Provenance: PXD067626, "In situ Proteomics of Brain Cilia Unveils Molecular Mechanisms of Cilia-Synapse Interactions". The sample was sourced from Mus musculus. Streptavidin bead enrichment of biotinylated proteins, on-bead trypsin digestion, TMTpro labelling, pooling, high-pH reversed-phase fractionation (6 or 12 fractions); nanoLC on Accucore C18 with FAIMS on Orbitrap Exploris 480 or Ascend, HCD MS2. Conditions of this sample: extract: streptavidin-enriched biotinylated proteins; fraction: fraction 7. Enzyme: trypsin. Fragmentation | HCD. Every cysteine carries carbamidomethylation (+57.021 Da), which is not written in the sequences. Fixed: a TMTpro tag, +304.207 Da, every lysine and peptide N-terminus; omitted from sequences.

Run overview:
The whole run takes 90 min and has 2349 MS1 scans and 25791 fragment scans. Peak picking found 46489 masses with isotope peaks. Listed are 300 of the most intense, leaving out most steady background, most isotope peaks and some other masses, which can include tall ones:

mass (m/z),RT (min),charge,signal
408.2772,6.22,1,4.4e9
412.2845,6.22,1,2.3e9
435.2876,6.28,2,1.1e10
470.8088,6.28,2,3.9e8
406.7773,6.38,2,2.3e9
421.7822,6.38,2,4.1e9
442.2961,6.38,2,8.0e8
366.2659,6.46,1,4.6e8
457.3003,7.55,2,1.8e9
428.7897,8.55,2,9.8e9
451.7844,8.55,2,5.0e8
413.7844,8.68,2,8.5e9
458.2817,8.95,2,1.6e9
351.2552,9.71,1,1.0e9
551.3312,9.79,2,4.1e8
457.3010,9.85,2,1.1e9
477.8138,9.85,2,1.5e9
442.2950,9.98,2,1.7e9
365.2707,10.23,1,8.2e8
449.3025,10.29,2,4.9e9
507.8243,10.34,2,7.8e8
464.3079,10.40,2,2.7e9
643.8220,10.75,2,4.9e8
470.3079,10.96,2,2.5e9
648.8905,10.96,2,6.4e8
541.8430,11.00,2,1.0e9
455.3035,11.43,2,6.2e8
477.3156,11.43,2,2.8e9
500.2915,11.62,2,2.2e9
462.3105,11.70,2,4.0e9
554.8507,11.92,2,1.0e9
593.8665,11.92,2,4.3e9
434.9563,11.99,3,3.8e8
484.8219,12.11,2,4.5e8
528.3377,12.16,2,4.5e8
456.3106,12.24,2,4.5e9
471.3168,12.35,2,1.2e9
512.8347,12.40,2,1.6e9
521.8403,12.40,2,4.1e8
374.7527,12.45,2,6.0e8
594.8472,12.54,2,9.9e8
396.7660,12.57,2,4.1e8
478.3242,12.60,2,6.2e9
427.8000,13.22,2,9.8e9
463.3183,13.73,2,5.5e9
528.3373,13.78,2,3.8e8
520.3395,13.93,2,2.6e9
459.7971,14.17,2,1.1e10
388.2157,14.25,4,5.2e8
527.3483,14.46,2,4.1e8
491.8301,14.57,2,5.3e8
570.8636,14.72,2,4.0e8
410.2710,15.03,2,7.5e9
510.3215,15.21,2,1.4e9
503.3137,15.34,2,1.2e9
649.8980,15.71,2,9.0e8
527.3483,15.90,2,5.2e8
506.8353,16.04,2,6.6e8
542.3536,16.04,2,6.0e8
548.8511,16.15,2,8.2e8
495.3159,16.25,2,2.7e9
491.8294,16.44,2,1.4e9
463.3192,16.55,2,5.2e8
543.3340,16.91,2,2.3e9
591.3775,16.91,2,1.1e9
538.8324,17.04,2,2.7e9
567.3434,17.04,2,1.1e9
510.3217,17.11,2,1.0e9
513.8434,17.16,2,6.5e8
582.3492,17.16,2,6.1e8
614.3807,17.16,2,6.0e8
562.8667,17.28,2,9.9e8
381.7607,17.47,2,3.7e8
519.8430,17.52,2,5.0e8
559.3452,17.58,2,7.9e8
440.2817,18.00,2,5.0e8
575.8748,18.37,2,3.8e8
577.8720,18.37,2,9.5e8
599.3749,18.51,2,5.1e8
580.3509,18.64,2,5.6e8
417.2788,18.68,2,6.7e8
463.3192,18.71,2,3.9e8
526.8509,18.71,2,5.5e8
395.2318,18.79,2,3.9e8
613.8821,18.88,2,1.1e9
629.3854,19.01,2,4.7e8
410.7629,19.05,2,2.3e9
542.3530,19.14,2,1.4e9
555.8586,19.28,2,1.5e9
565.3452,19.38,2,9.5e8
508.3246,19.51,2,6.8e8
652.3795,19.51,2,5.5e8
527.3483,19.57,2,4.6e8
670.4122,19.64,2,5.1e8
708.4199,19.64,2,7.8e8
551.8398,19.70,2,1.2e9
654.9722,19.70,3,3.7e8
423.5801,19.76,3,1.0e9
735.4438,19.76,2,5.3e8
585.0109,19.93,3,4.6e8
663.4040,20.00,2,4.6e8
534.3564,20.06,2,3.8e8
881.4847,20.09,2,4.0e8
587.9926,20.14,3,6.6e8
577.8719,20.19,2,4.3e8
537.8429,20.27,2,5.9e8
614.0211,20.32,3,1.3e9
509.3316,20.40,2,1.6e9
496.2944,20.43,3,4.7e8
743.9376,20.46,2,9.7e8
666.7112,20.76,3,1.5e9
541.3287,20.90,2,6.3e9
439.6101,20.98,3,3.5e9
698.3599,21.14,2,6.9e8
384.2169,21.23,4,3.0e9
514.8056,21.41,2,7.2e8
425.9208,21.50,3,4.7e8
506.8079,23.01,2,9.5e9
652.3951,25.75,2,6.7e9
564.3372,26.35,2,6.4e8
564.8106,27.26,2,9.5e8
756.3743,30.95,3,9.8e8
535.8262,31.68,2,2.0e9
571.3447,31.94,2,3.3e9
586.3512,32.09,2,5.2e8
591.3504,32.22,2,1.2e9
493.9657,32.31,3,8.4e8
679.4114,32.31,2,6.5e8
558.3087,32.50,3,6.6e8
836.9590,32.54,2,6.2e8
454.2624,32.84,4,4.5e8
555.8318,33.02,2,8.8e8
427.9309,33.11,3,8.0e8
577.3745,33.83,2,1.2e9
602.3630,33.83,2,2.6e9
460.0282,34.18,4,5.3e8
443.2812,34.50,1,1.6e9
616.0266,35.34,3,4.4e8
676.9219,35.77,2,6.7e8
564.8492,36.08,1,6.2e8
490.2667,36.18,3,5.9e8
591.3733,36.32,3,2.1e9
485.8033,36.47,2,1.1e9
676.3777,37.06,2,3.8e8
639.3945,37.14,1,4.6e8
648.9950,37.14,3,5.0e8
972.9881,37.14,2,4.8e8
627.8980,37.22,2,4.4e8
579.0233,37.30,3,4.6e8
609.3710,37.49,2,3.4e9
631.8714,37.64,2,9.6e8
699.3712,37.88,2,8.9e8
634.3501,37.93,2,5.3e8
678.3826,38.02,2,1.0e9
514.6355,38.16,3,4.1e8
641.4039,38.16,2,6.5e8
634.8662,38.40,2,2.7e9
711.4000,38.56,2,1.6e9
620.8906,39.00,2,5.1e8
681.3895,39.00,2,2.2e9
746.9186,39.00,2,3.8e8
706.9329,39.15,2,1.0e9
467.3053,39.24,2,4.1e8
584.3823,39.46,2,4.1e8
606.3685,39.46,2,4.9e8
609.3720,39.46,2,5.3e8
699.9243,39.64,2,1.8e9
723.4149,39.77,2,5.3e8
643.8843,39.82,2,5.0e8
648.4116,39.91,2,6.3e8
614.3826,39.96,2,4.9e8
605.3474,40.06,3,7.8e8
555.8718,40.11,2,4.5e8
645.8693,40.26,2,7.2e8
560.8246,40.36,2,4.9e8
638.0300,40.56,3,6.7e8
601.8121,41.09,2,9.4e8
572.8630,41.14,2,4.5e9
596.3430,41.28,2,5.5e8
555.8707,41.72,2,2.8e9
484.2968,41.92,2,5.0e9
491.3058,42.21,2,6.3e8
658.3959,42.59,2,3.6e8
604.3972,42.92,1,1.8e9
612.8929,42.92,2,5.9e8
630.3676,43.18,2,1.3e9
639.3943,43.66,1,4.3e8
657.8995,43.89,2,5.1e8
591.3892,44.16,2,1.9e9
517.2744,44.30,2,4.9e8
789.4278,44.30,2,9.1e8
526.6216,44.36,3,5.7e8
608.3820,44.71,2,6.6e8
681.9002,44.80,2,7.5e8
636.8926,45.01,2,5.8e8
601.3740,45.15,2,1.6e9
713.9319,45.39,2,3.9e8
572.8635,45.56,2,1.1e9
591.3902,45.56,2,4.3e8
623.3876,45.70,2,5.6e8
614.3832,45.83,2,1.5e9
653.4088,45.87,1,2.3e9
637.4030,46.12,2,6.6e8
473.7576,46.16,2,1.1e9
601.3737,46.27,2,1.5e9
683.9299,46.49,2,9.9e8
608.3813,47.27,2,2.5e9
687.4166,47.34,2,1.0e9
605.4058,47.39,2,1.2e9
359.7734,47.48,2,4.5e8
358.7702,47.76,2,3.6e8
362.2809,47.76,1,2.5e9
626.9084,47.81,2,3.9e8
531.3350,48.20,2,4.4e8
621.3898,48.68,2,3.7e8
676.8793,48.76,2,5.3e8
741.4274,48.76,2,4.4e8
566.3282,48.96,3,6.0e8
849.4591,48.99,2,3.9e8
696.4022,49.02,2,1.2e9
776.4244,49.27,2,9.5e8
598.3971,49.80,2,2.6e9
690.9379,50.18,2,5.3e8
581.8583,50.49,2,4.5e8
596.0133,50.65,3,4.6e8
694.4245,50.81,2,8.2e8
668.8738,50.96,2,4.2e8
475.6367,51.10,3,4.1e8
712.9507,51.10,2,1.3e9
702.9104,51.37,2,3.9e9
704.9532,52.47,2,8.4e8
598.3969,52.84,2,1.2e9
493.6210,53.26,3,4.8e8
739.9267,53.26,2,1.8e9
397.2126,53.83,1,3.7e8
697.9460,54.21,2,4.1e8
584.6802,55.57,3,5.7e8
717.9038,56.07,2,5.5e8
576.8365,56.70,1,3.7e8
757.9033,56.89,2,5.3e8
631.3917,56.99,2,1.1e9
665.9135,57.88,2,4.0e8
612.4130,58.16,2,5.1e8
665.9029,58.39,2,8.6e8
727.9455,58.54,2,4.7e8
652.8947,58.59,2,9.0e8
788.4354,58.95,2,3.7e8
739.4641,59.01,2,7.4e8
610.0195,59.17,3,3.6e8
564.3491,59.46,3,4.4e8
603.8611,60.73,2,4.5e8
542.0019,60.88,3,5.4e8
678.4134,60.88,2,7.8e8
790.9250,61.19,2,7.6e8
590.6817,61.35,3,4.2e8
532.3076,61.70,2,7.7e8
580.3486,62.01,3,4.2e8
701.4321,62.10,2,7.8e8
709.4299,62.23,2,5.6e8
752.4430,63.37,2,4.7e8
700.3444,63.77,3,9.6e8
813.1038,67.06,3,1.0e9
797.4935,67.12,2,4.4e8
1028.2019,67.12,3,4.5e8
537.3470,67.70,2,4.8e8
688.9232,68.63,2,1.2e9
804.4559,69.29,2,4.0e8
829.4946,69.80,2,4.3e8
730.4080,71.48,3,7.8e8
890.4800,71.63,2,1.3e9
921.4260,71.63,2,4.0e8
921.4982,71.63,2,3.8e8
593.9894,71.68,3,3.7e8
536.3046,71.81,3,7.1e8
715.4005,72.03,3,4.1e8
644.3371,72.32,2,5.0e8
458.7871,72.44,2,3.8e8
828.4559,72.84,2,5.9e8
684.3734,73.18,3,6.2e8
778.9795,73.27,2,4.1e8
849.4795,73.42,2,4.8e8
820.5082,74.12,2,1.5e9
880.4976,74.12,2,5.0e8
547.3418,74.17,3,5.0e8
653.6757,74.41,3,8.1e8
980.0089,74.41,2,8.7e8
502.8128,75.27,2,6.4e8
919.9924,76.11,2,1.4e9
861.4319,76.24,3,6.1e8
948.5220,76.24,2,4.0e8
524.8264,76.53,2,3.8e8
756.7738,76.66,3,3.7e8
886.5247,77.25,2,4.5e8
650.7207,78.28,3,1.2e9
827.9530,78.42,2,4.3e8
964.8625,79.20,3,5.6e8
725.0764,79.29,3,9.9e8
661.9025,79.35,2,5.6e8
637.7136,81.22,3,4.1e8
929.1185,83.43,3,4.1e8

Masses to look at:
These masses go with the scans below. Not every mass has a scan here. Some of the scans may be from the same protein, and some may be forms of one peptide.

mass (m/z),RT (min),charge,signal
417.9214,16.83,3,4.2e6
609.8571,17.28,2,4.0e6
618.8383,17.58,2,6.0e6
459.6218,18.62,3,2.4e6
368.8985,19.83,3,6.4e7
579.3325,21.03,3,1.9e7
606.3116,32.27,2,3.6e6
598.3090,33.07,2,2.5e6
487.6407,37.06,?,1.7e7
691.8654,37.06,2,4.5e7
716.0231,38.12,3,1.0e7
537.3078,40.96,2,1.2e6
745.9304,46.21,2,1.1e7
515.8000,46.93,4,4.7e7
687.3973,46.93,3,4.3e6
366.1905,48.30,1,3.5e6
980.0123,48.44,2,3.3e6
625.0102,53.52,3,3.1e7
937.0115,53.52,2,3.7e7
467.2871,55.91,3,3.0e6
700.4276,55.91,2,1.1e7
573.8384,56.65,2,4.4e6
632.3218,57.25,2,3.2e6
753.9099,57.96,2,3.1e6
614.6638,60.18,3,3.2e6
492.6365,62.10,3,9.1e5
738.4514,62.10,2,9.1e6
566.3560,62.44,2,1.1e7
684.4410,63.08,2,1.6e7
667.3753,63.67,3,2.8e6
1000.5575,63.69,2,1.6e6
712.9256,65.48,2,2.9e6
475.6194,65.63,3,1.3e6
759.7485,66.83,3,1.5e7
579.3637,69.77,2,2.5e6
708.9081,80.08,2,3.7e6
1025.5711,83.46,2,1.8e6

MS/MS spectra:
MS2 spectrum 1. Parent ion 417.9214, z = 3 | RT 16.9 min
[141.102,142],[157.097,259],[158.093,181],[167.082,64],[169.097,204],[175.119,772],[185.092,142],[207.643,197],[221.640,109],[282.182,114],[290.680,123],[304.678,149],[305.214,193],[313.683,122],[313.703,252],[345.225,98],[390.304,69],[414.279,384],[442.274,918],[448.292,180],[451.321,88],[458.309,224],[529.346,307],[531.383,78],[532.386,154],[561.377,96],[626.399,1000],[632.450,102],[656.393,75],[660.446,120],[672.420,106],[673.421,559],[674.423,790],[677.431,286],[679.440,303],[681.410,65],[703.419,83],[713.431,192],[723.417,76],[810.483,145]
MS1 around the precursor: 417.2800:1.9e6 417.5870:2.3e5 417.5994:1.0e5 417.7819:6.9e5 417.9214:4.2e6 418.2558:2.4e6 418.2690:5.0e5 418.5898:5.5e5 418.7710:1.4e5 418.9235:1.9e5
Rank 1: HPSPAIVAR - 99%
Assignments:
141.102 → internal-PA-CO
157.097 → internal-PS-CO
158.093 → y1-NH3
167.082 → internal-PS-H2O
169.097 → internal-PA
175.119 → y1
185.092 → internal-PS
221.640 → b1++
282.182 → internal-PAI
304.678 → b3-H2O++
305.214 → cleaved tag
313.683 → b3++
313.703 → y6++
345.225 → y3
414.279 → a1
442.274 → b1
458.309 → y4
529.346 → y5
626.399 → y6
713.431 → y7
723.417 → b4
810.483 → y8

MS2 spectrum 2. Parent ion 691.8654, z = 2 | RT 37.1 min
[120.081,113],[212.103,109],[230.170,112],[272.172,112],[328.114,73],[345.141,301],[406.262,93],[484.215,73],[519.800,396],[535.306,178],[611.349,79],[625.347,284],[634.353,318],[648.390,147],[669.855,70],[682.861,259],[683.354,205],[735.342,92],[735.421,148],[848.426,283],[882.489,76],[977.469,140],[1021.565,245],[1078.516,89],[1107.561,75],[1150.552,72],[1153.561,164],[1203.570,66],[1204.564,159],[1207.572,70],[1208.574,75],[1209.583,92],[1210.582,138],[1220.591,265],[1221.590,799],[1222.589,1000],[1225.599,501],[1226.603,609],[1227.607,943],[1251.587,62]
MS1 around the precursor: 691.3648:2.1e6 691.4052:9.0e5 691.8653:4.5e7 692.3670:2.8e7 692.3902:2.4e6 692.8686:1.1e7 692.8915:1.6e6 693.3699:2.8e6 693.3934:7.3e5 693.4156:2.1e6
Rank 1: TEISFRPND - 99%
Assignments:
120.081 → imm F
328.114 → y3-NH3
345.141 → y3
406.262 → b1
484.215 → y4-NH3
519.800 → b6++
535.306 → b2
625.347 → b8++
648.390 → b3
682.861 → precursor-H2O++
683.354 → precursor-NH3++
735.342 → y6
735.421 → b4
848.426 → y7
882.489 → b5
977.469 → y8
1021.565 → b6-NH3

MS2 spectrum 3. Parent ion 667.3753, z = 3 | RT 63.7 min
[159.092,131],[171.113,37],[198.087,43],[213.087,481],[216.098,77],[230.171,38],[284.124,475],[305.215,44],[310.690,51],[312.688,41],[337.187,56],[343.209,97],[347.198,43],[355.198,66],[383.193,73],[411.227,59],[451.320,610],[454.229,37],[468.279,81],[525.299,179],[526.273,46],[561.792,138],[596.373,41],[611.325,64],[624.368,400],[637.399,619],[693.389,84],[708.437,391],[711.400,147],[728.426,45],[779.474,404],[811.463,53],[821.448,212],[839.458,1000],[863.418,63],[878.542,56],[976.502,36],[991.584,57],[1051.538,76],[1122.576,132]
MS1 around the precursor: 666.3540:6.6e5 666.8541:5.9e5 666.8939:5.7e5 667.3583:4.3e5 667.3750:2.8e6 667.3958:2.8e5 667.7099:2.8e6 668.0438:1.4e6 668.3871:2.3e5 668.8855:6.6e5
Rank 1: YGVSQPDAVAAWK - 99%
Assignments:
159.092 → imm W
171.113 → internal-AV
198.087 → internal-SQ-H2O
213.087 → internal-PD
216.098 → internal-SQ
284.124 → internal-PDA
305.215 → cleaved tag
310.690 → y2-NH3++
383.193 → internal-PDAV
451.320 → y1
454.229 → internal-PDAVA
468.279 → b1
525.299 → b2
596.373 → a3
624.368 → b3
637.399 → y2
693.389 → b4-H2O
708.437 → y3
711.400 → b4
779.474 → y4
811.463 → a5
821.448 → b5-H2O
839.458 → b5
878.542 → y5
1051.538 → b7
1122.576 → b8

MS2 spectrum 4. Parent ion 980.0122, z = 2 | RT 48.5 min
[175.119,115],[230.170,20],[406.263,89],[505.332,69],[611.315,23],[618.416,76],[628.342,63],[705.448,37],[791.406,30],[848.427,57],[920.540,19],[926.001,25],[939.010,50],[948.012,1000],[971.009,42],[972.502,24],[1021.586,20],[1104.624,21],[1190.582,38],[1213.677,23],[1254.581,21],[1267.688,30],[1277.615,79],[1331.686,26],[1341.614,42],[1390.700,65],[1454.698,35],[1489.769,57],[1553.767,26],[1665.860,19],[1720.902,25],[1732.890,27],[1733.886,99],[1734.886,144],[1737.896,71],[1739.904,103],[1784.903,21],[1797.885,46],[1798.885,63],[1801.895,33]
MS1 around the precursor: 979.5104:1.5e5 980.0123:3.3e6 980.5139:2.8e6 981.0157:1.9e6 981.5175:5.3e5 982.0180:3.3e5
Rank 1: TVLSGGTTM[Oxidation]YPGIADR - 50%; TVLSGGTTM[Oxidation]YPGLADR - 50%
The I/L forms fit the peaks equally well.
Assignments under the best match:
175.119 → y1
406.263 → b1
505.332 → b2
611.315 → y6-NH3
618.416 → b3
628.342 → y6
705.448 → b4
791.406 → y7
920.540 → b7
948.012 → precursor-CH4SO++
971.009 → precursor-H2O++
1021.586 → b8
1104.624 → b9-CH4SO
1190.582 → y12-CH4SO
1254.581 → y12
1267.688 → b10-CH4SO
1277.615 → y13-CH4SO
1331.686 → b10
1341.614 → y13
1390.700 → y14-CH4SO
1454.698 → y14
1489.769 → y15-CH4SO
1553.767 → y15
1720.902 → b15-CH4SO
1784.903 → b15

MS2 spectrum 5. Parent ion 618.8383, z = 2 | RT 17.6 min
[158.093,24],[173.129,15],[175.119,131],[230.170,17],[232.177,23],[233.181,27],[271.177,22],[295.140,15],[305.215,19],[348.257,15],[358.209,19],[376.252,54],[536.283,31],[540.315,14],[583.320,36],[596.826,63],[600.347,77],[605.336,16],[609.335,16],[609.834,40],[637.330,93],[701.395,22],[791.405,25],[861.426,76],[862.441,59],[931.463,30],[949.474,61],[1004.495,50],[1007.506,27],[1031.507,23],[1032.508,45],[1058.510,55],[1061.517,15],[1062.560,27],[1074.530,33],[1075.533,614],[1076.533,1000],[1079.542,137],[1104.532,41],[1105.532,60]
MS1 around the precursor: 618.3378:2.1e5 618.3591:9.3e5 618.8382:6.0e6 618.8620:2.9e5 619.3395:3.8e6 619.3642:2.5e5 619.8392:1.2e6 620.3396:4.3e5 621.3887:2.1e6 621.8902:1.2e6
Rank 1: ACTPGASLR - 99%
Assignments:
158.093 → y1-NH3
175.119 → y1
271.177 → y2-NH3
305.215 → cleaved tag
348.257 → a1
358.209 → y3-NH3
376.252 → b1
536.283 → b2
583.320 → y6-NH3
600.347 → y6
609.335 → a3
609.834 → precursor-H2O++
637.330 → b3
701.395 → y7
791.405 → b5
861.426 → y8
862.441 → b6
931.463 → b7-H2O
949.474 → b7
1062.560 → b8

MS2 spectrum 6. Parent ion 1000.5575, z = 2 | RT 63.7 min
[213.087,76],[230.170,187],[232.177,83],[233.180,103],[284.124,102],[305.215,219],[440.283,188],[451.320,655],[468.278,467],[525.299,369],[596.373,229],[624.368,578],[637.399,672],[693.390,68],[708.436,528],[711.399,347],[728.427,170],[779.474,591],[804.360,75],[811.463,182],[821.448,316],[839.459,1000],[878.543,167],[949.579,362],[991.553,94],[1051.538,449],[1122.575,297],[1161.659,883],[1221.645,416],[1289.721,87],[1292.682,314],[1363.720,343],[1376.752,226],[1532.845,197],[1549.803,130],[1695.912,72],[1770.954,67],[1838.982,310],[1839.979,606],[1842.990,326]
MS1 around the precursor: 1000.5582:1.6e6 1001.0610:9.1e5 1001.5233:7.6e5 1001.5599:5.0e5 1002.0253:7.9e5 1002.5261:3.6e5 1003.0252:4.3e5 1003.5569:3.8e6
Same neutral mass as scan 3, in a different charge state and at about the same time. Recurring here: that scan's b5, b7, b8, y1, y2, y3, y4 and y5.
Rank 1: YGVSQPDAVAAWK - 99%
Assignments:
213.087 → internal-PD
284.124 → internal-PDA
305.215 → cleaved tag
440.283 → a1
451.320 → y1
468.278 → b1
525.299 → b2
596.373 → a3
624.368 → b3
637.399 → y2
693.390 → b4-H2O
708.436 → y3
711.399 → b4
779.474 → y4
811.463 → a5
821.448 → b5-H2O
839.459 → b5
878.543 → y5
949.579 → y6
991.553 → precursor-H2O++
1051.538 → b7
1122.575 → b8
1161.659 → y8
1221.645 → b9
1289.721 → y9
1292.682 → b10
1363.720 → b11
1376.752 → y10
1532.845 → y12
1549.803 → b12

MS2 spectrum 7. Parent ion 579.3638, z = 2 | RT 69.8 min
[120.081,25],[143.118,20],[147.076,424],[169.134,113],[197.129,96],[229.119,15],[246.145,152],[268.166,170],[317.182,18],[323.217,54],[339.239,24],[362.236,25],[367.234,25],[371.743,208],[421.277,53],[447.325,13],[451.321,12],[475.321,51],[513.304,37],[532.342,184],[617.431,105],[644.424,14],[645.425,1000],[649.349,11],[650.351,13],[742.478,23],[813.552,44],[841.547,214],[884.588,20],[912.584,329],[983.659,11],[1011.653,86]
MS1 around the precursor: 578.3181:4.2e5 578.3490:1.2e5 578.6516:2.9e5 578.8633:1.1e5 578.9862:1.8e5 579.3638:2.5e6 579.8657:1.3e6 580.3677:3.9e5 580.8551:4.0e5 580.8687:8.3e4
Rank 1: GIGLPVAVQ - 99%
Assignments:
147.076 → y1
169.134 → internal-PV-CO
197.129 → internal-PV
229.119 → y2-NH3
246.145 → y2
268.166 → internal-GLP
317.182 → y3
362.236 → b1
367.234 → internal-GLPV
447.325 → a2
475.321 → b2
513.304 → y5
532.342 → b3
617.431 → a4
645.425 → b4
742.478 → b5
813.552 → a6
841.547 → b6
884.588 → a7
912.584 → b7
983.659 → a8
1011.653 → b8

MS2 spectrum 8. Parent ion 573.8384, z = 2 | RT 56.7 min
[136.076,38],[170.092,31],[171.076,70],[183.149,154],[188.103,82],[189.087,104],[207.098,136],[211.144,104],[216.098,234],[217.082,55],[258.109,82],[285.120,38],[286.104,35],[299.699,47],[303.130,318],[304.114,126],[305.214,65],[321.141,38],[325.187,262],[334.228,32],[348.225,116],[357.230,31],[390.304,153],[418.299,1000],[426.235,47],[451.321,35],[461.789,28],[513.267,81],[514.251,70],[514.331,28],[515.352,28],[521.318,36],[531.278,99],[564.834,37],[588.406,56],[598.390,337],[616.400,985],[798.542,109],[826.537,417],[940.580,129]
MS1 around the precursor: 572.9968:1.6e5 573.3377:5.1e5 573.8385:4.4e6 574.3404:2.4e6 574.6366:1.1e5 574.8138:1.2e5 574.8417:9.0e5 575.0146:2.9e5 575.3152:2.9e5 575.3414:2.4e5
Rank 1: IPTPLNTS - 98%
Assignments:
183.149 → internal-PL-CO
188.103 → internal-NT-CO
189.087 → y2-H2O
207.098 → y2
211.144 → internal-PL
216.098 → internal-NT
303.130 → y3-H2O
304.114 → y3-NH3
305.214 → cleaved tag
321.141 → y3
325.187 → internal-PLN
390.304 → a1
418.299 → b1
426.235 → internal-TPLN
513.267 → y5-H2O
514.251 → y5-NH3
515.352 → b2
531.278 → y5
564.834 → precursor-H2O++
588.406 → a3
598.390 → b3-H2O
616.400 → b3
798.542 → a5
826.537 → b5
940.580 → b6

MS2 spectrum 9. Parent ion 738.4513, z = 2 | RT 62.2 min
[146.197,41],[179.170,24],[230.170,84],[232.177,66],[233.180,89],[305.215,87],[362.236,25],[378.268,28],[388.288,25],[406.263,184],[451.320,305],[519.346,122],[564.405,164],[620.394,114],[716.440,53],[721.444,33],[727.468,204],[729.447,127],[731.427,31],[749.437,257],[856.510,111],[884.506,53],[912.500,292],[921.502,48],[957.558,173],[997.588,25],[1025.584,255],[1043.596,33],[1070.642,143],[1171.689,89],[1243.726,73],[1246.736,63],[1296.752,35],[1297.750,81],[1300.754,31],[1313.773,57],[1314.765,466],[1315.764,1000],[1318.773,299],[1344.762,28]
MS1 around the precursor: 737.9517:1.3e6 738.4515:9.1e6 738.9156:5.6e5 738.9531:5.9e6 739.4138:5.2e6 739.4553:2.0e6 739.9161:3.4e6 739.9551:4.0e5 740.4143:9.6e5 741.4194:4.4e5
Rank 1: TLTEYLK - 99%
Assignments:
305.215 → cleaved tag
378.268 → a1
406.263 → b1
451.320 → y1
519.346 → b2
564.405 → y2
620.394 → b3
721.444 → a4
727.468 → y3
729.447 → precursor-H2O++
731.427 → b4-H2O
749.437 → b4
856.510 → y4
884.506 → a5
912.500 → b5
957.558 → y5
997.588 → a6
1025.584 → b6
1070.642 → y6

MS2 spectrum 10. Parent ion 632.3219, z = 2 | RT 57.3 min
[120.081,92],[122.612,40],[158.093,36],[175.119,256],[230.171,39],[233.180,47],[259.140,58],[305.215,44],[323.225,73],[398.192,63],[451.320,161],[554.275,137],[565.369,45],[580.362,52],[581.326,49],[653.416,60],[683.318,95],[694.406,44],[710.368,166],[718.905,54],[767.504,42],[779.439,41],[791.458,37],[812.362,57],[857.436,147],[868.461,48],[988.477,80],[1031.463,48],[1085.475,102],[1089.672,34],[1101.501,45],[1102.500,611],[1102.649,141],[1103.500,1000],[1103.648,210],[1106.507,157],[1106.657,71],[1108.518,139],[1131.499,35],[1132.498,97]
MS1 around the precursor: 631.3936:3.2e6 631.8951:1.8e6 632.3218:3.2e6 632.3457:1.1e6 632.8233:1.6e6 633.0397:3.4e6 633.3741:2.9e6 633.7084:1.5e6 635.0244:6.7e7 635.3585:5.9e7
Rank 1: FEEFMTR - 99%
Assignments:
120.081 → imm F
158.093 → y1-NH3
175.119 → y1
259.140 → y2-NH3
305.215 → cleaved tag
554.275 → y4
581.326 → b2
683.318 → y5
710.368 → b3
812.362 → y6
857.436 → b4
988.477 → b5

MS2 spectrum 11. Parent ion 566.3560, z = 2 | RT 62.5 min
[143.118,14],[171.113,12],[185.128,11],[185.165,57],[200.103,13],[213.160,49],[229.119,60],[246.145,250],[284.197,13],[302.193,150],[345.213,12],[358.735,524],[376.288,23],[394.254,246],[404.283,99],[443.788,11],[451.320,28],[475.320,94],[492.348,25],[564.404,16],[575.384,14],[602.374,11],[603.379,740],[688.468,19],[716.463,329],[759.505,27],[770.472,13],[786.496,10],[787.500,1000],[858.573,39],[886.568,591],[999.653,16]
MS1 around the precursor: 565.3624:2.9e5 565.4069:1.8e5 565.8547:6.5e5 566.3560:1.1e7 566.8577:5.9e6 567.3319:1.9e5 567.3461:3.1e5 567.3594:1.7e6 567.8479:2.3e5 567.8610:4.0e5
Rank 1: VAQLAVIN - 99%
Assignments:
143.118 → internal-AV-CO
171.113 → internal-AV
185.128 → internal-LA
185.165 → internal-VI-CO
200.103 → internal-AQ
213.160 → internal-VI
229.119 → y2-NH3
246.145 → y2
284.197 → internal-LAV
345.213 → y3
376.288 → a1
404.283 → b1
475.320 → b2
575.384 → a3
603.379 → b3
688.468 → a4
716.463 → b4
759.505 → a5
770.472 → b5-NH3
787.500 → b5
858.573 → a6
886.568 → b6
999.653 → b7

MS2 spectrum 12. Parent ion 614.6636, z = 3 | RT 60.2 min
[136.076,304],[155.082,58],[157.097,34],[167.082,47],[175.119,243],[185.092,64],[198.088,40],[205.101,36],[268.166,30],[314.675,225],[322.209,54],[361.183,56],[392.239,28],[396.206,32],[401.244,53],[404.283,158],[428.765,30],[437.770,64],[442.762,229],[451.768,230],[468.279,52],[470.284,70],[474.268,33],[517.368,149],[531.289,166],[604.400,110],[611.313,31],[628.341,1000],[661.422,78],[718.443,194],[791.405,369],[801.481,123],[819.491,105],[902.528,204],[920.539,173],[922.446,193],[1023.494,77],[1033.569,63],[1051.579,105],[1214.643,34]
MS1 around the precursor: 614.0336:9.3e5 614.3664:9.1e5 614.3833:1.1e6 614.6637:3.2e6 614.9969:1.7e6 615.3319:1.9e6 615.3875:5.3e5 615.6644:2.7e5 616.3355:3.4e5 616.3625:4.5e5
Rank 1: VLSGGTTMYPGIADR - 50%; VLSGGTTMYPGLADR - 50%
The I/L forms fit the peaks equally well.
Assignments under the best match:
136.076 → imm Y
155.082 → internal-PG
175.119 → y1
268.166 → internal-PGI
314.675 → y6++
361.183 → y3
396.206 → y7++
404.283 → b1
474.268 → y4
517.368 → b2
531.289 → y5
604.400 → b3
611.313 → y6-NH3
628.341 → y6
661.422 → b4
718.443 → b5
791.405 → y7
801.481 → b6-H2O
819.491 → b6
902.528 → b7-H2O
920.539 → b7
922.446 → y8
1023.494 → y9
1033.569 → b8-H2O
1051.579 → b8
1214.643 → b9

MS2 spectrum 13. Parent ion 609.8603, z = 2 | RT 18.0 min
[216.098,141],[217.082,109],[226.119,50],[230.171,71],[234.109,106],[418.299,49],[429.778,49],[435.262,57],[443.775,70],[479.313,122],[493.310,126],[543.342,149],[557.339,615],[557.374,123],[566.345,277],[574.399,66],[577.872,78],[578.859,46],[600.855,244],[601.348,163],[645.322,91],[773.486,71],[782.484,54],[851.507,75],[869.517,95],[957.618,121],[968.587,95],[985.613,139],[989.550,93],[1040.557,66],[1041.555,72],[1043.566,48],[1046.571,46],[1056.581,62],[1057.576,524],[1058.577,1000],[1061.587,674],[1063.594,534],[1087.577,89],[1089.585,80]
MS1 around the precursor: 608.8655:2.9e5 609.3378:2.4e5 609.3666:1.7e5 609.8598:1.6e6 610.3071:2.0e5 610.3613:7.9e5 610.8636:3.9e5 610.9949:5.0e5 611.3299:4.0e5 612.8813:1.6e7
Rank 1: LRPQSVQS - 98%
Assignments:
216.098 → y2-H2O
217.082 → y2-NH3
234.109 → y2
418.299 → b1
435.262 → b5-NH3++
443.775 → b5++
493.310 → b6++
557.339 → b7++
557.374 → b2-NH3
574.399 → b2
600.855 → precursor-H2O++
601.348 → precursor-NH3++
645.322 → y6
782.484 → b4-NH3
869.517 → b5-NH3
957.618 → a6
968.587 → b6-NH3
985.613 → b6

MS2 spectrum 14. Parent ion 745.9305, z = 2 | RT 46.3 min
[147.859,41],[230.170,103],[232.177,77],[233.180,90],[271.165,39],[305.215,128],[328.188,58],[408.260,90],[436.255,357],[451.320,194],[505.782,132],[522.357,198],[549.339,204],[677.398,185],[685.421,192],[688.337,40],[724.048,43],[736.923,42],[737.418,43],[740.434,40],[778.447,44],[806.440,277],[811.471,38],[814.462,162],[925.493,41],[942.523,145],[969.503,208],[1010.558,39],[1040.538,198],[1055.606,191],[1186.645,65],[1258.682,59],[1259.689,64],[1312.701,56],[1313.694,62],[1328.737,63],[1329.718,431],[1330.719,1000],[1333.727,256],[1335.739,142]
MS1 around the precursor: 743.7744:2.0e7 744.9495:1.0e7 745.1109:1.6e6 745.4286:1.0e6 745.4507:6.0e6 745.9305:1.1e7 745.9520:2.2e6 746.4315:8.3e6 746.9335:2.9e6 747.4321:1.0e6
Rank 1: MLQEYAK - 99%
Assignments:
305.215 → cleaved tag
408.260 → a1
436.255 → b1
451.320 → y1
522.357 → y2
549.339 → b2
677.398 → b3
685.421 → y3
736.923 → precursor-H2O++
737.418 → precursor-NH3++
778.447 → a4
806.440 → b4
814.462 → y4
925.493 → y5-NH3
942.523 → y5
969.503 → b5
1040.538 → b6
1055.606 → y6

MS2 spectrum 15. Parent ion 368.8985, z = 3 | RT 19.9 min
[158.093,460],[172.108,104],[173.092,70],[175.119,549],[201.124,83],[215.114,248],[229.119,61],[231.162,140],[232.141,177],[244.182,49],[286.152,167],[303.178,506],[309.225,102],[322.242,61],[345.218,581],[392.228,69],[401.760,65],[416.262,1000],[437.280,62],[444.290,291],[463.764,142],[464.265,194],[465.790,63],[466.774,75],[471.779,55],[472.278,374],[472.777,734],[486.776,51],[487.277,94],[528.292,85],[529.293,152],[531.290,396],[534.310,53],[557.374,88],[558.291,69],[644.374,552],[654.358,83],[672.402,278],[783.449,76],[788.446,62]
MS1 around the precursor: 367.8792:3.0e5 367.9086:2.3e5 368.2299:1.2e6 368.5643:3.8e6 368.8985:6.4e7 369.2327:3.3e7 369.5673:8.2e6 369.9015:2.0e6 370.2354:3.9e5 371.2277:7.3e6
Rank 1: RLDLAGR - 45%; RLDIAGR - 35%; RIDIAGR - 20%
The I/L forms fit the peaks equally well.
Assignments under the best match:
158.093 → y1-NH3
175.119 → y1
201.124 → internal-LD-CO
215.114 → y2-NH3
229.119 → internal-LD
231.162 → b1++
232.141 → y2
286.152 → y3-NH3
303.178 → y3
345.218 → b3++
401.760 → b4++
416.262 → y4
437.280 → b5++
465.790 → b6++
531.290 → y5
557.374 → b2-NH3
644.374 → y6
672.402 → b3-NH3

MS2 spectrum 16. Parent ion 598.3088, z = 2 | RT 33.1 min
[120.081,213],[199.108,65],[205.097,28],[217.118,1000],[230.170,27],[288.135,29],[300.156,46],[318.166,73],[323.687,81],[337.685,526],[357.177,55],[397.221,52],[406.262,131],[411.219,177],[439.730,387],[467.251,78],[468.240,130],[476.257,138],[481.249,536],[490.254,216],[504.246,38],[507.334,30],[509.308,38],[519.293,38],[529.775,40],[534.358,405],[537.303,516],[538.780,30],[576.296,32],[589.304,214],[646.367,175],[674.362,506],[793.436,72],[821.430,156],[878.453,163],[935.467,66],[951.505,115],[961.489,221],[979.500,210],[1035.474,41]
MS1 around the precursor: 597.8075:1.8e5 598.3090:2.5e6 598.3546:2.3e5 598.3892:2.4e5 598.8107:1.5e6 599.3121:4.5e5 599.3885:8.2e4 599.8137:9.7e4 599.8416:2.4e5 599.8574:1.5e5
Rank 1: TMHFGTPT - 99%
Assignments:
120.081 → imm F
199.108 → y2-H2O
205.097 → internal-FG
217.118 → y2
300.156 → y3-H2O
318.166 → y3
357.177 → y4-H2O
406.262 → b1
411.219 → b4++
439.730 → b5++
481.249 → b6-H2O++
490.254 → b6++
504.246 → y5-H2O
509.308 → a2
519.293 → b2-H2O
529.775 → b7-H2O++
537.303 → b2
538.780 → b7++
589.304 → precursor-H2O++
646.367 → a3
674.362 → b3
793.436 → a4
821.430 → b4
878.453 → b5
951.505 → a6
961.489 → b6-H2O
979.500 → b6

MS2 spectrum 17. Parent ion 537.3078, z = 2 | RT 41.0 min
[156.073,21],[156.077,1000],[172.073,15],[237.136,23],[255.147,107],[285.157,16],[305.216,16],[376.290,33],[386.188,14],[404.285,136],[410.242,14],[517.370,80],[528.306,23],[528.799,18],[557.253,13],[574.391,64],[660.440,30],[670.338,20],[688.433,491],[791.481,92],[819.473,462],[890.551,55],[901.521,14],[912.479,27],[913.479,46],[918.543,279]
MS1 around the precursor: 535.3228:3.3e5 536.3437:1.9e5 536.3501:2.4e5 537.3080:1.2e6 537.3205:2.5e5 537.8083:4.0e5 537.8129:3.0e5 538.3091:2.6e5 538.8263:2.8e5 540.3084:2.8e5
Rank 1: VLGNMVH - 99%
Assignments:
156.077 → y1
172.073 → internal-GN
237.136 → y2-H2O
255.147 → y2
285.157 → internal-LGN
305.216 → cleaved tag
376.290 → a1
386.188 → y3
404.285 → b1
517.370 → b2
528.306 → precursor-H2O++
528.799 → precursor-NH3++
557.253 → y5
574.391 → b3
660.440 → a4
670.338 → y6
688.433 → b4
791.481 → a5
819.473 → b5
890.551 → a6
901.521 → b6-NH3
918.543 → b6

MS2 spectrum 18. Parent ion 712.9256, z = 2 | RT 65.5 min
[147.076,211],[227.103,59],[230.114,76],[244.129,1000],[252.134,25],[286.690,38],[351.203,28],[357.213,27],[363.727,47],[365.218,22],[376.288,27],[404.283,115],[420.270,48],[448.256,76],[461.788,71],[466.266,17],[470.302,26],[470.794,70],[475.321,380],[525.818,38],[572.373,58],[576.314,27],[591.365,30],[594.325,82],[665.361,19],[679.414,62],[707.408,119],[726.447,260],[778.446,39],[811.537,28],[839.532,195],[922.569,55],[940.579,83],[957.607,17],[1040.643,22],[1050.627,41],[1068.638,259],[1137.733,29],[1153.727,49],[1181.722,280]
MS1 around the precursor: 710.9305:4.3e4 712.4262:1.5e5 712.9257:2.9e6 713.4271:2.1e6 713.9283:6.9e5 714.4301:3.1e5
Rank 1: VAPPGLTQIPQ - 99%
Assignments:
147.076 → y1
227.103 → y2-NH3
230.114 → internal-TQ
244.129 → y2
252.134 → internal-PPG
357.213 → y3
365.218 → internal-PPGL
376.288 → a1
404.283 → b1
466.266 → internal-PPGLT
475.321 → b2
572.373 → b3
594.325 → internal-PPGLTQ
726.447 → b5
811.537 → a6
839.532 → b6
922.569 → b7-H2O
940.579 → b7
1040.643 → a8
1050.627 → b8-H2O
1068.638 → b8
1153.727 → a9
1181.722 → b9

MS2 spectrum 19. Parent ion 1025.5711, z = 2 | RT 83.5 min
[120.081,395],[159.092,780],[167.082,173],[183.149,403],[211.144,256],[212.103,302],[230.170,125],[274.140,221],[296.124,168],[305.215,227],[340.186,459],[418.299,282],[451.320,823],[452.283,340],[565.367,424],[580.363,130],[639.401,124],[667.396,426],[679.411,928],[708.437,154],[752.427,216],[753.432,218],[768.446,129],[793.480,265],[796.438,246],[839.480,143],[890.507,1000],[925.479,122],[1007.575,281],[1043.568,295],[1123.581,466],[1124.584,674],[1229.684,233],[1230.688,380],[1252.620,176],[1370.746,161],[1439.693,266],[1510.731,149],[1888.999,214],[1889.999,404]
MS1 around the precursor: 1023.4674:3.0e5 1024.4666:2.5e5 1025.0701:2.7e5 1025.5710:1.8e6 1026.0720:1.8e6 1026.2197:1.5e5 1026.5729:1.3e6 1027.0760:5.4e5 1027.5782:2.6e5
Rank 1: LFDLVDGFAESTK - 99%
Assignments:
120.081 → imm F
305.215 → cleaved tag
418.299 → b1
451.320 → y1
565.367 → b2
639.401 → y3
768.446 → y4
793.480 → b4
839.480 → y5
1007.575 → b6
1043.568 → y7
1370.746 → y10

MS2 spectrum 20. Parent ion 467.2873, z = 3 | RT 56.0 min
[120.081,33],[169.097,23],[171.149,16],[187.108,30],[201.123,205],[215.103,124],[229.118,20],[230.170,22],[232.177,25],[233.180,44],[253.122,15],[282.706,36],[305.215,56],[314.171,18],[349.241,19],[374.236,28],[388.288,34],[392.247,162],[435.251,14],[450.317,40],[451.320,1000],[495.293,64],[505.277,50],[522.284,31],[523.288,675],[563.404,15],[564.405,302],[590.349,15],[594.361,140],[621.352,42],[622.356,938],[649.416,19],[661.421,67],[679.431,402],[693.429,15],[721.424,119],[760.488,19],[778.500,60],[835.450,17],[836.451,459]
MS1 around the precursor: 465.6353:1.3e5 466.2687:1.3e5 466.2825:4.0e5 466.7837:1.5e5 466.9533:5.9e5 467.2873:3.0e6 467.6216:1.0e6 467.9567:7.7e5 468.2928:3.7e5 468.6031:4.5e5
Rank 1: SMVVDLK - 99%
Assignments:
187.108 → internal-VD-CO
201.123 → internal-DL-CO
215.103 → internal-VD
229.118 → internal-DL
282.706 → y2++
305.215 → cleaved tag
314.171 → internal-VVD
392.247 → b1
451.320 → y1
495.293 → a2
505.277 → b2-H2O
523.288 → b2
564.405 → y2
594.361 → a3
622.356 → b3
661.421 → y3-H2O
679.431 → y3
693.429 → a4
721.424 → b4
760.488 → y4-H2O
778.500 → y4
836.451 → b5

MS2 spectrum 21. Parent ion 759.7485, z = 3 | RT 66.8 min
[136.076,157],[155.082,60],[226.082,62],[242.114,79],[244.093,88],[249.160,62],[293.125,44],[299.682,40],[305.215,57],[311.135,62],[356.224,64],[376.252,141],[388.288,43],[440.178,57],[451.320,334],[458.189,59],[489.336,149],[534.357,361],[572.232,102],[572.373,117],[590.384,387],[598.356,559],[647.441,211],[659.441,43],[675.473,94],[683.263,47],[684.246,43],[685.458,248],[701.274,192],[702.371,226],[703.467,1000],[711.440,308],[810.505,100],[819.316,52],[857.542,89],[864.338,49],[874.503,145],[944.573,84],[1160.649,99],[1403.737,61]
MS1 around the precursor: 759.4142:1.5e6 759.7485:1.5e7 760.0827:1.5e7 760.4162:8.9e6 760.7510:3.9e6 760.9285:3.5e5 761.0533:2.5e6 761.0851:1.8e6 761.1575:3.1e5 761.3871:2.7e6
Rank 1: ALTLPGSSENEYIM[Oxidation]K - 99%
Assignments:
136.076 → imm Y
155.082 → internal-PG
226.082 → internal-EN-H2O
242.114 → internal-PGS
244.093 → internal-EN
299.682 → y2++
305.215 → cleaved tag
356.224 → y3++
376.252 → b1
451.320 → y1
458.189 → internal-PGSSE
489.336 → b2
534.357 → y2-CH4SO
572.232 → internal-PGSSEN
572.373 → b3-H2O
590.384 → b3
598.356 → y2
647.441 → y3-CH4SO
675.473 → a4
685.458 → b4-H2O
703.467 → b4
711.440 → y3
810.505 → y4-CH4SO
857.542 → b6
874.503 → y4
944.573 → b7
1160.649 → b9
1403.737 → b11

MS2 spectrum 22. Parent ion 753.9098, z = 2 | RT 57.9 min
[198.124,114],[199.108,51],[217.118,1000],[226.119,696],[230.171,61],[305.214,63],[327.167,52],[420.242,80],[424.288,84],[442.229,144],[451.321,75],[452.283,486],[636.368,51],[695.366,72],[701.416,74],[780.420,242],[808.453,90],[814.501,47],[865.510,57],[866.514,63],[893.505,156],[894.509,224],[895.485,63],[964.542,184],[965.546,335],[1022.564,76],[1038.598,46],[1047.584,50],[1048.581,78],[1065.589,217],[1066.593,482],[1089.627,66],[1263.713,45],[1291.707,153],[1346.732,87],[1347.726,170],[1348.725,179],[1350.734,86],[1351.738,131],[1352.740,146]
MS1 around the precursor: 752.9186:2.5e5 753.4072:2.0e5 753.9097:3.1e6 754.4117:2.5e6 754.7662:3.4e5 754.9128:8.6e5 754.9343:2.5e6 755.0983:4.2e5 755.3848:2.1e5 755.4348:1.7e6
Rank 1: FPSSGLATPQPT - 99%
Assignments:
198.124 → internal-PQ-CO
199.108 → y2-H2O
217.118 → y2
226.119 → internal-PQ
305.214 → cleaved tag
327.167 → y3-H2O
424.288 → a1
442.229 → y4
452.283 → b1
636.368 → b3
780.420 → b5
865.510 → a6
866.514 → a6 13C
893.505 → b6
964.542 → b7
1047.584 → b8-H2O
1065.589 → b8

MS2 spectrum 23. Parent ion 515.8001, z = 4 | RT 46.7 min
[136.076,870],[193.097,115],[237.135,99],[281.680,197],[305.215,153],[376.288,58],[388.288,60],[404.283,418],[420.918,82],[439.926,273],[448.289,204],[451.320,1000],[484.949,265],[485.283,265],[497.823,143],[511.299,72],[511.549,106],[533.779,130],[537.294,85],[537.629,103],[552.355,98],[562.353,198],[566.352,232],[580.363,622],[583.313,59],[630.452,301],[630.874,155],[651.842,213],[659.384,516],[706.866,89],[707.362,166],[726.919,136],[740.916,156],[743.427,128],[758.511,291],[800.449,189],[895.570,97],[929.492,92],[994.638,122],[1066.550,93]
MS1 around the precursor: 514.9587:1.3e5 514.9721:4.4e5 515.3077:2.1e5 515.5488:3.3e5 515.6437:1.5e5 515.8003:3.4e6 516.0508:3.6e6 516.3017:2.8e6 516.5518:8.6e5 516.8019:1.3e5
Rank 1: VLLQHVHEGYEK - 99%
Assignments:
136.076 → imm Y
237.135 → internal-HV
281.680 → y2-H2O++
305.215 → cleaved tag
376.288 → a1
404.283 → b1
420.918 → b8+++
439.926 → b9+++
448.289 → b5++
451.320 → y1
497.823 → b6++
511.299 → precursor-H2O++++
511.549 → precursor-NH3++++
533.779 → y6++
537.294 → b11+++
537.629 → b11+++ 13C
562.353 → y2-H2O
566.352 → b7++
580.363 → y2
583.313 → y7++
630.452 → b3
630.874 → b8++
651.842 → y8++
659.384 → b9++
706.866 → y9-H2O++
707.362 → y9-NH3++
740.916 → b10++
743.427 → y3
758.511 → b4
800.449 → y4
895.570 → b5
929.492 → y5
994.638 → b6
1066.550 → y6

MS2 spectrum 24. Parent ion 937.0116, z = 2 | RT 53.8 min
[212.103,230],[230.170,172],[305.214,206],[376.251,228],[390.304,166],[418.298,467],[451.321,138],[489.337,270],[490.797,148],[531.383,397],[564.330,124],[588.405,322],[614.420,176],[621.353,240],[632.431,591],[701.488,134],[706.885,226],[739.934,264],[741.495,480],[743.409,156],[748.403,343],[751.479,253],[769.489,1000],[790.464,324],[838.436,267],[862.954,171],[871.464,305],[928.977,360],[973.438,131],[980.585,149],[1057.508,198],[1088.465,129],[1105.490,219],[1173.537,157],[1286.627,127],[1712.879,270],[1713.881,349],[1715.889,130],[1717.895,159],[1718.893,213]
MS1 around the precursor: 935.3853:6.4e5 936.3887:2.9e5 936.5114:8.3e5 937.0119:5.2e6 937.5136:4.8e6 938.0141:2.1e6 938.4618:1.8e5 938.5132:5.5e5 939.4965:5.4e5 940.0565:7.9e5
Rank 1: ALVIDNGSGMCK - 85%; something else - 15%
Assignments:
305.214 → cleaved tag
376.251 → b1
451.321 → y1
489.337 → b2
588.405 → b3
701.488 → b4
1057.508 → y7

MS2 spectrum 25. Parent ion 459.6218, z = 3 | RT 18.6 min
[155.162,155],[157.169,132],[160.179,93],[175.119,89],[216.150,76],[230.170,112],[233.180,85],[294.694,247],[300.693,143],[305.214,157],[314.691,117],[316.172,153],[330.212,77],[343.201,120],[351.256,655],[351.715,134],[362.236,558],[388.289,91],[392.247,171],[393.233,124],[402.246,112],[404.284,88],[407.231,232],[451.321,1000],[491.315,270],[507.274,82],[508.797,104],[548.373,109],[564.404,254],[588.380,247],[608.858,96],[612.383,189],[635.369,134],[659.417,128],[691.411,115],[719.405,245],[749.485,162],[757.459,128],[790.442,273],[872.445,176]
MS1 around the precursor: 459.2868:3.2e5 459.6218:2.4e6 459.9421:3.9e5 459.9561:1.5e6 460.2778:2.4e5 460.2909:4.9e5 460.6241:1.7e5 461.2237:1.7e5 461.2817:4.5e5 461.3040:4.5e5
Rank 1: VSHGQIK - 99%
Assignments:
305.214 → cleaved tag
314.691 → b3++
343.201 → b4++
404.284 → b1
407.231 → b5++
451.321 → y1
491.315 → b2
564.404 → y2
749.485 → y4

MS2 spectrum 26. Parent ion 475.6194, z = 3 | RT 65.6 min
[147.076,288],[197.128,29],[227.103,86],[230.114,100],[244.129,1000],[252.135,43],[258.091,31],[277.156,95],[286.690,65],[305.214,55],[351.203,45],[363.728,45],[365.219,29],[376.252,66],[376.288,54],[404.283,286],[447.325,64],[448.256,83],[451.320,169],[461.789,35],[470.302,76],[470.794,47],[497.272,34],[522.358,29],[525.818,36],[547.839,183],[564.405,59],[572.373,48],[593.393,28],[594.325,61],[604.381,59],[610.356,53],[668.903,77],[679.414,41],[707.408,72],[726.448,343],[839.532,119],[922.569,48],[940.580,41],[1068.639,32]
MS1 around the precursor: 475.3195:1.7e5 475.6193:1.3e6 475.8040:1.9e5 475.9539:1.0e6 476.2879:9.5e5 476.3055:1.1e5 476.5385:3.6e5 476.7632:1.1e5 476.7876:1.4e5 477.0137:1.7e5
The same neutral mass as scan 18, in a different charge state and at about the same time. Recurring here: that scan's b1, b3, b5, b6, b7, b8, y1 and y2.
Rank 1: VAPPGLTQIPQ - 99%
Assignments:
147.076 → y1
227.103 → y2-NH3
230.114 → internal-TQ
244.129 → y2
252.135 → internal-PPG
305.214 → cleaved tag
365.219 → internal-PPGL
376.288 → a1
404.283 → b1
447.325 → a2
497.272 → internal-PGLTQ
572.373 → b3
594.325 → internal-PPGLTQ
610.356 → internal-PGLTQI
726.448 → b5
839.532 → b6
922.569 → b7-H2O
940.580 → b7
1068.639 → b8

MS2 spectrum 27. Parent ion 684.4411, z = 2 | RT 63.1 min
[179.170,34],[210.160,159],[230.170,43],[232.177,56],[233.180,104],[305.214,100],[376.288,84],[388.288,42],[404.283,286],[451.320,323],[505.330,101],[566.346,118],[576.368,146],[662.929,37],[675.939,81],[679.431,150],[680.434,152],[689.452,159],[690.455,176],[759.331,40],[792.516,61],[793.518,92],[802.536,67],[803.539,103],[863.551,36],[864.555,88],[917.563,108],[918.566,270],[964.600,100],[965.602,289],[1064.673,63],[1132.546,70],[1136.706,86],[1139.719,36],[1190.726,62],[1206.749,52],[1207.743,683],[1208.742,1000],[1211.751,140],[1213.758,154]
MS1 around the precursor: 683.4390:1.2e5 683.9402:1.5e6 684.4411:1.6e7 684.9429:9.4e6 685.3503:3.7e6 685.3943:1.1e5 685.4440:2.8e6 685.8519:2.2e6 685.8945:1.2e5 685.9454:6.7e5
Rank 1: VTAILDK - 99%
Assignments:
305.214 → cleaved tag
376.288 → a1
404.283 → b1
451.320 → y1
505.330 → b2
566.346 → y2
576.368 → b3
679.431 → y3
689.452 → b4
792.516 → y4
802.536 → b5
863.551 → y5
917.563 → b6
964.600 → y6

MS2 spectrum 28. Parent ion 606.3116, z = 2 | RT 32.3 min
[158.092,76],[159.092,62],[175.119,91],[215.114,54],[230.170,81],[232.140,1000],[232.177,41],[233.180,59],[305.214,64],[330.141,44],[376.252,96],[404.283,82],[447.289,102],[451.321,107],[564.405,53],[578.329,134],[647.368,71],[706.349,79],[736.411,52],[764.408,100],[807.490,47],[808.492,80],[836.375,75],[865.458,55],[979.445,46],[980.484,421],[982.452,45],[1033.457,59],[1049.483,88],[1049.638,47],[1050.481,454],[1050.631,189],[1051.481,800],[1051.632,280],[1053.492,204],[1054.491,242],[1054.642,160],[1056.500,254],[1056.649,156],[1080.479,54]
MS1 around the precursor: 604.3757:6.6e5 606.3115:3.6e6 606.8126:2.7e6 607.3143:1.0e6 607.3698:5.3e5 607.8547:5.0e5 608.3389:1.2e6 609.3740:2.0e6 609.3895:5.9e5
Rank 1: AAMWTDGR - 99%
Assignments:
158.092 → y1-NH3
159.092 → imm W
175.119 → y1
215.114 → y2-NH3
232.140 → y2
305.214 → cleaved tag
330.141 → y3-NH3
376.252 → b1
447.289 → b2
578.329 → b3
736.411 → a4
764.408 → b4
836.375 → y7
865.458 → b5
980.484 → b6

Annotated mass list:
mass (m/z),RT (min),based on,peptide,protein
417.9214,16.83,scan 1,HPSPAIVAR,Nf1
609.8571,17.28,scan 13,LRPQSVQS,Aup1
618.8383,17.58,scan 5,ACTPGASLR,Nf1
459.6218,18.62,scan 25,VSHGQIK,Nf1
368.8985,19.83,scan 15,RLDLAGR (I or L uncertain),Actg1 (or a close relative)
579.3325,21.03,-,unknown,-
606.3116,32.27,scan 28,AAMWTDGR,Xpnpep1
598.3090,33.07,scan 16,TMHFGTPT,Xpnpep1
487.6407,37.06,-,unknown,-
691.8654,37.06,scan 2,TEISFRPND,Atp1b1
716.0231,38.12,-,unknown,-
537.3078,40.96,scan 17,VLGNMVH,Nf1
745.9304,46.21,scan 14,MLQEYAK,Cse1l
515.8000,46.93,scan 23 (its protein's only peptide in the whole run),VLLQHVHEGYEK,Arih1 (rests on one peptide)
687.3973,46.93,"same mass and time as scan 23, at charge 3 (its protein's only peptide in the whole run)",VLLQHVHEGYEK,Arih1 (rests on one peptide)
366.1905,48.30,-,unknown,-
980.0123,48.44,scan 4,TVLSGGTTM[Oxidation]YPGIADR (I or L uncertain),Actg1 (or a close relative)
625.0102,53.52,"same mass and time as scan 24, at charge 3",ALVIDNGSGMCK,Actg1
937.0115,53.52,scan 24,ALVIDNGSGMCK,Actg1
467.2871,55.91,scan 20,SMVVDLK,Nf1
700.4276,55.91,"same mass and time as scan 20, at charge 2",SMVVDLK,Nf1
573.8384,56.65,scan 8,IPTPLNTS,Ap2m1
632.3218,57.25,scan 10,FEEFMTR,Nf1
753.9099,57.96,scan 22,FPSSGLATPQPT,Aup1
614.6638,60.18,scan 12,VLSGGTTMYPGIADR (I or L uncertain),Actg1 (or a close relative)
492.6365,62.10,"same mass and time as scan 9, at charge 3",TLTEYLK,Cse1l
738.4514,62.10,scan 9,TLTEYLK,Cse1l
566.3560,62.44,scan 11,VAQLAVIN,Nf1
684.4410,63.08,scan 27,VTAILDK,Nf1
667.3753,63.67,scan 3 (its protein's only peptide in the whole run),YGVSQPDAVAAWK,Naglu (rests on one peptide)
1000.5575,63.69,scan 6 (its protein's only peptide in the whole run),YGVSQPDAVAAWK,Naglu (rests on one peptide)
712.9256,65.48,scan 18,VAPPGLTQIPQ,Atp1b1
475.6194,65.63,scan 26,VAPPGLTQIPQ,Atp1b1
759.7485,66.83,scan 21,ALTLPGSSENEYIM[Oxidation]K,Cse1l
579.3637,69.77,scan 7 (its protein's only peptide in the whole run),GIGLPVAVQ,Faah (rests on one peptide)
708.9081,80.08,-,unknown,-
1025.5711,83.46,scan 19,LFDLVDGFAESTK,Nf1

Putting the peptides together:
- Scans 1, 5, 10, 11, 17, 19, 20, 25 and 27: 9 peptides of Neurofibromin (Nf1, Q04690). These scans cover residues 207-214, 249-261, 348-354, 653-661, 1003-1009, 1571-1577, 1973-1979, 2261-2267 and 2402-2410 of its 2841 residues.
- Scans 2, 18 and 26: 2 peptides of Sodium/potassium-transporting ATPase subunit beta-1 (Atp1b1, P14094). These scans cover residues 72-82 and 86-94 of its 304 residues.
- Scans 4, 12, 15 and 24: 4 peptides of Actin, cytoplasmic 2 (Actg1, P63260). These scans cover residues 7-18, 177-183 and 297-312 of its 375 residues. 3 of the peptides could also come from a close relative.
- Scans 9, 14 and 21: 3 peptides of Exportin-2 (Cse1l, Q9ERK4). These scans cover residues 10-16, 412-418 and 560-574 of its 971 residues.
- Scans 13 and 22: 2 peptides of Lipid droplet-regulating VLDL assembly factor AUP1 (Aup1, P70295). These scans cover residues 276-283 and 360-371 of its 410 residues.
- Scans 16 and 28: 2 peptides of Xaa-Pro aminopeptidase 1 (Xpnpep1, Q6P1B1). These scans cover residues 70-77 and 430-437 of its 623 residues.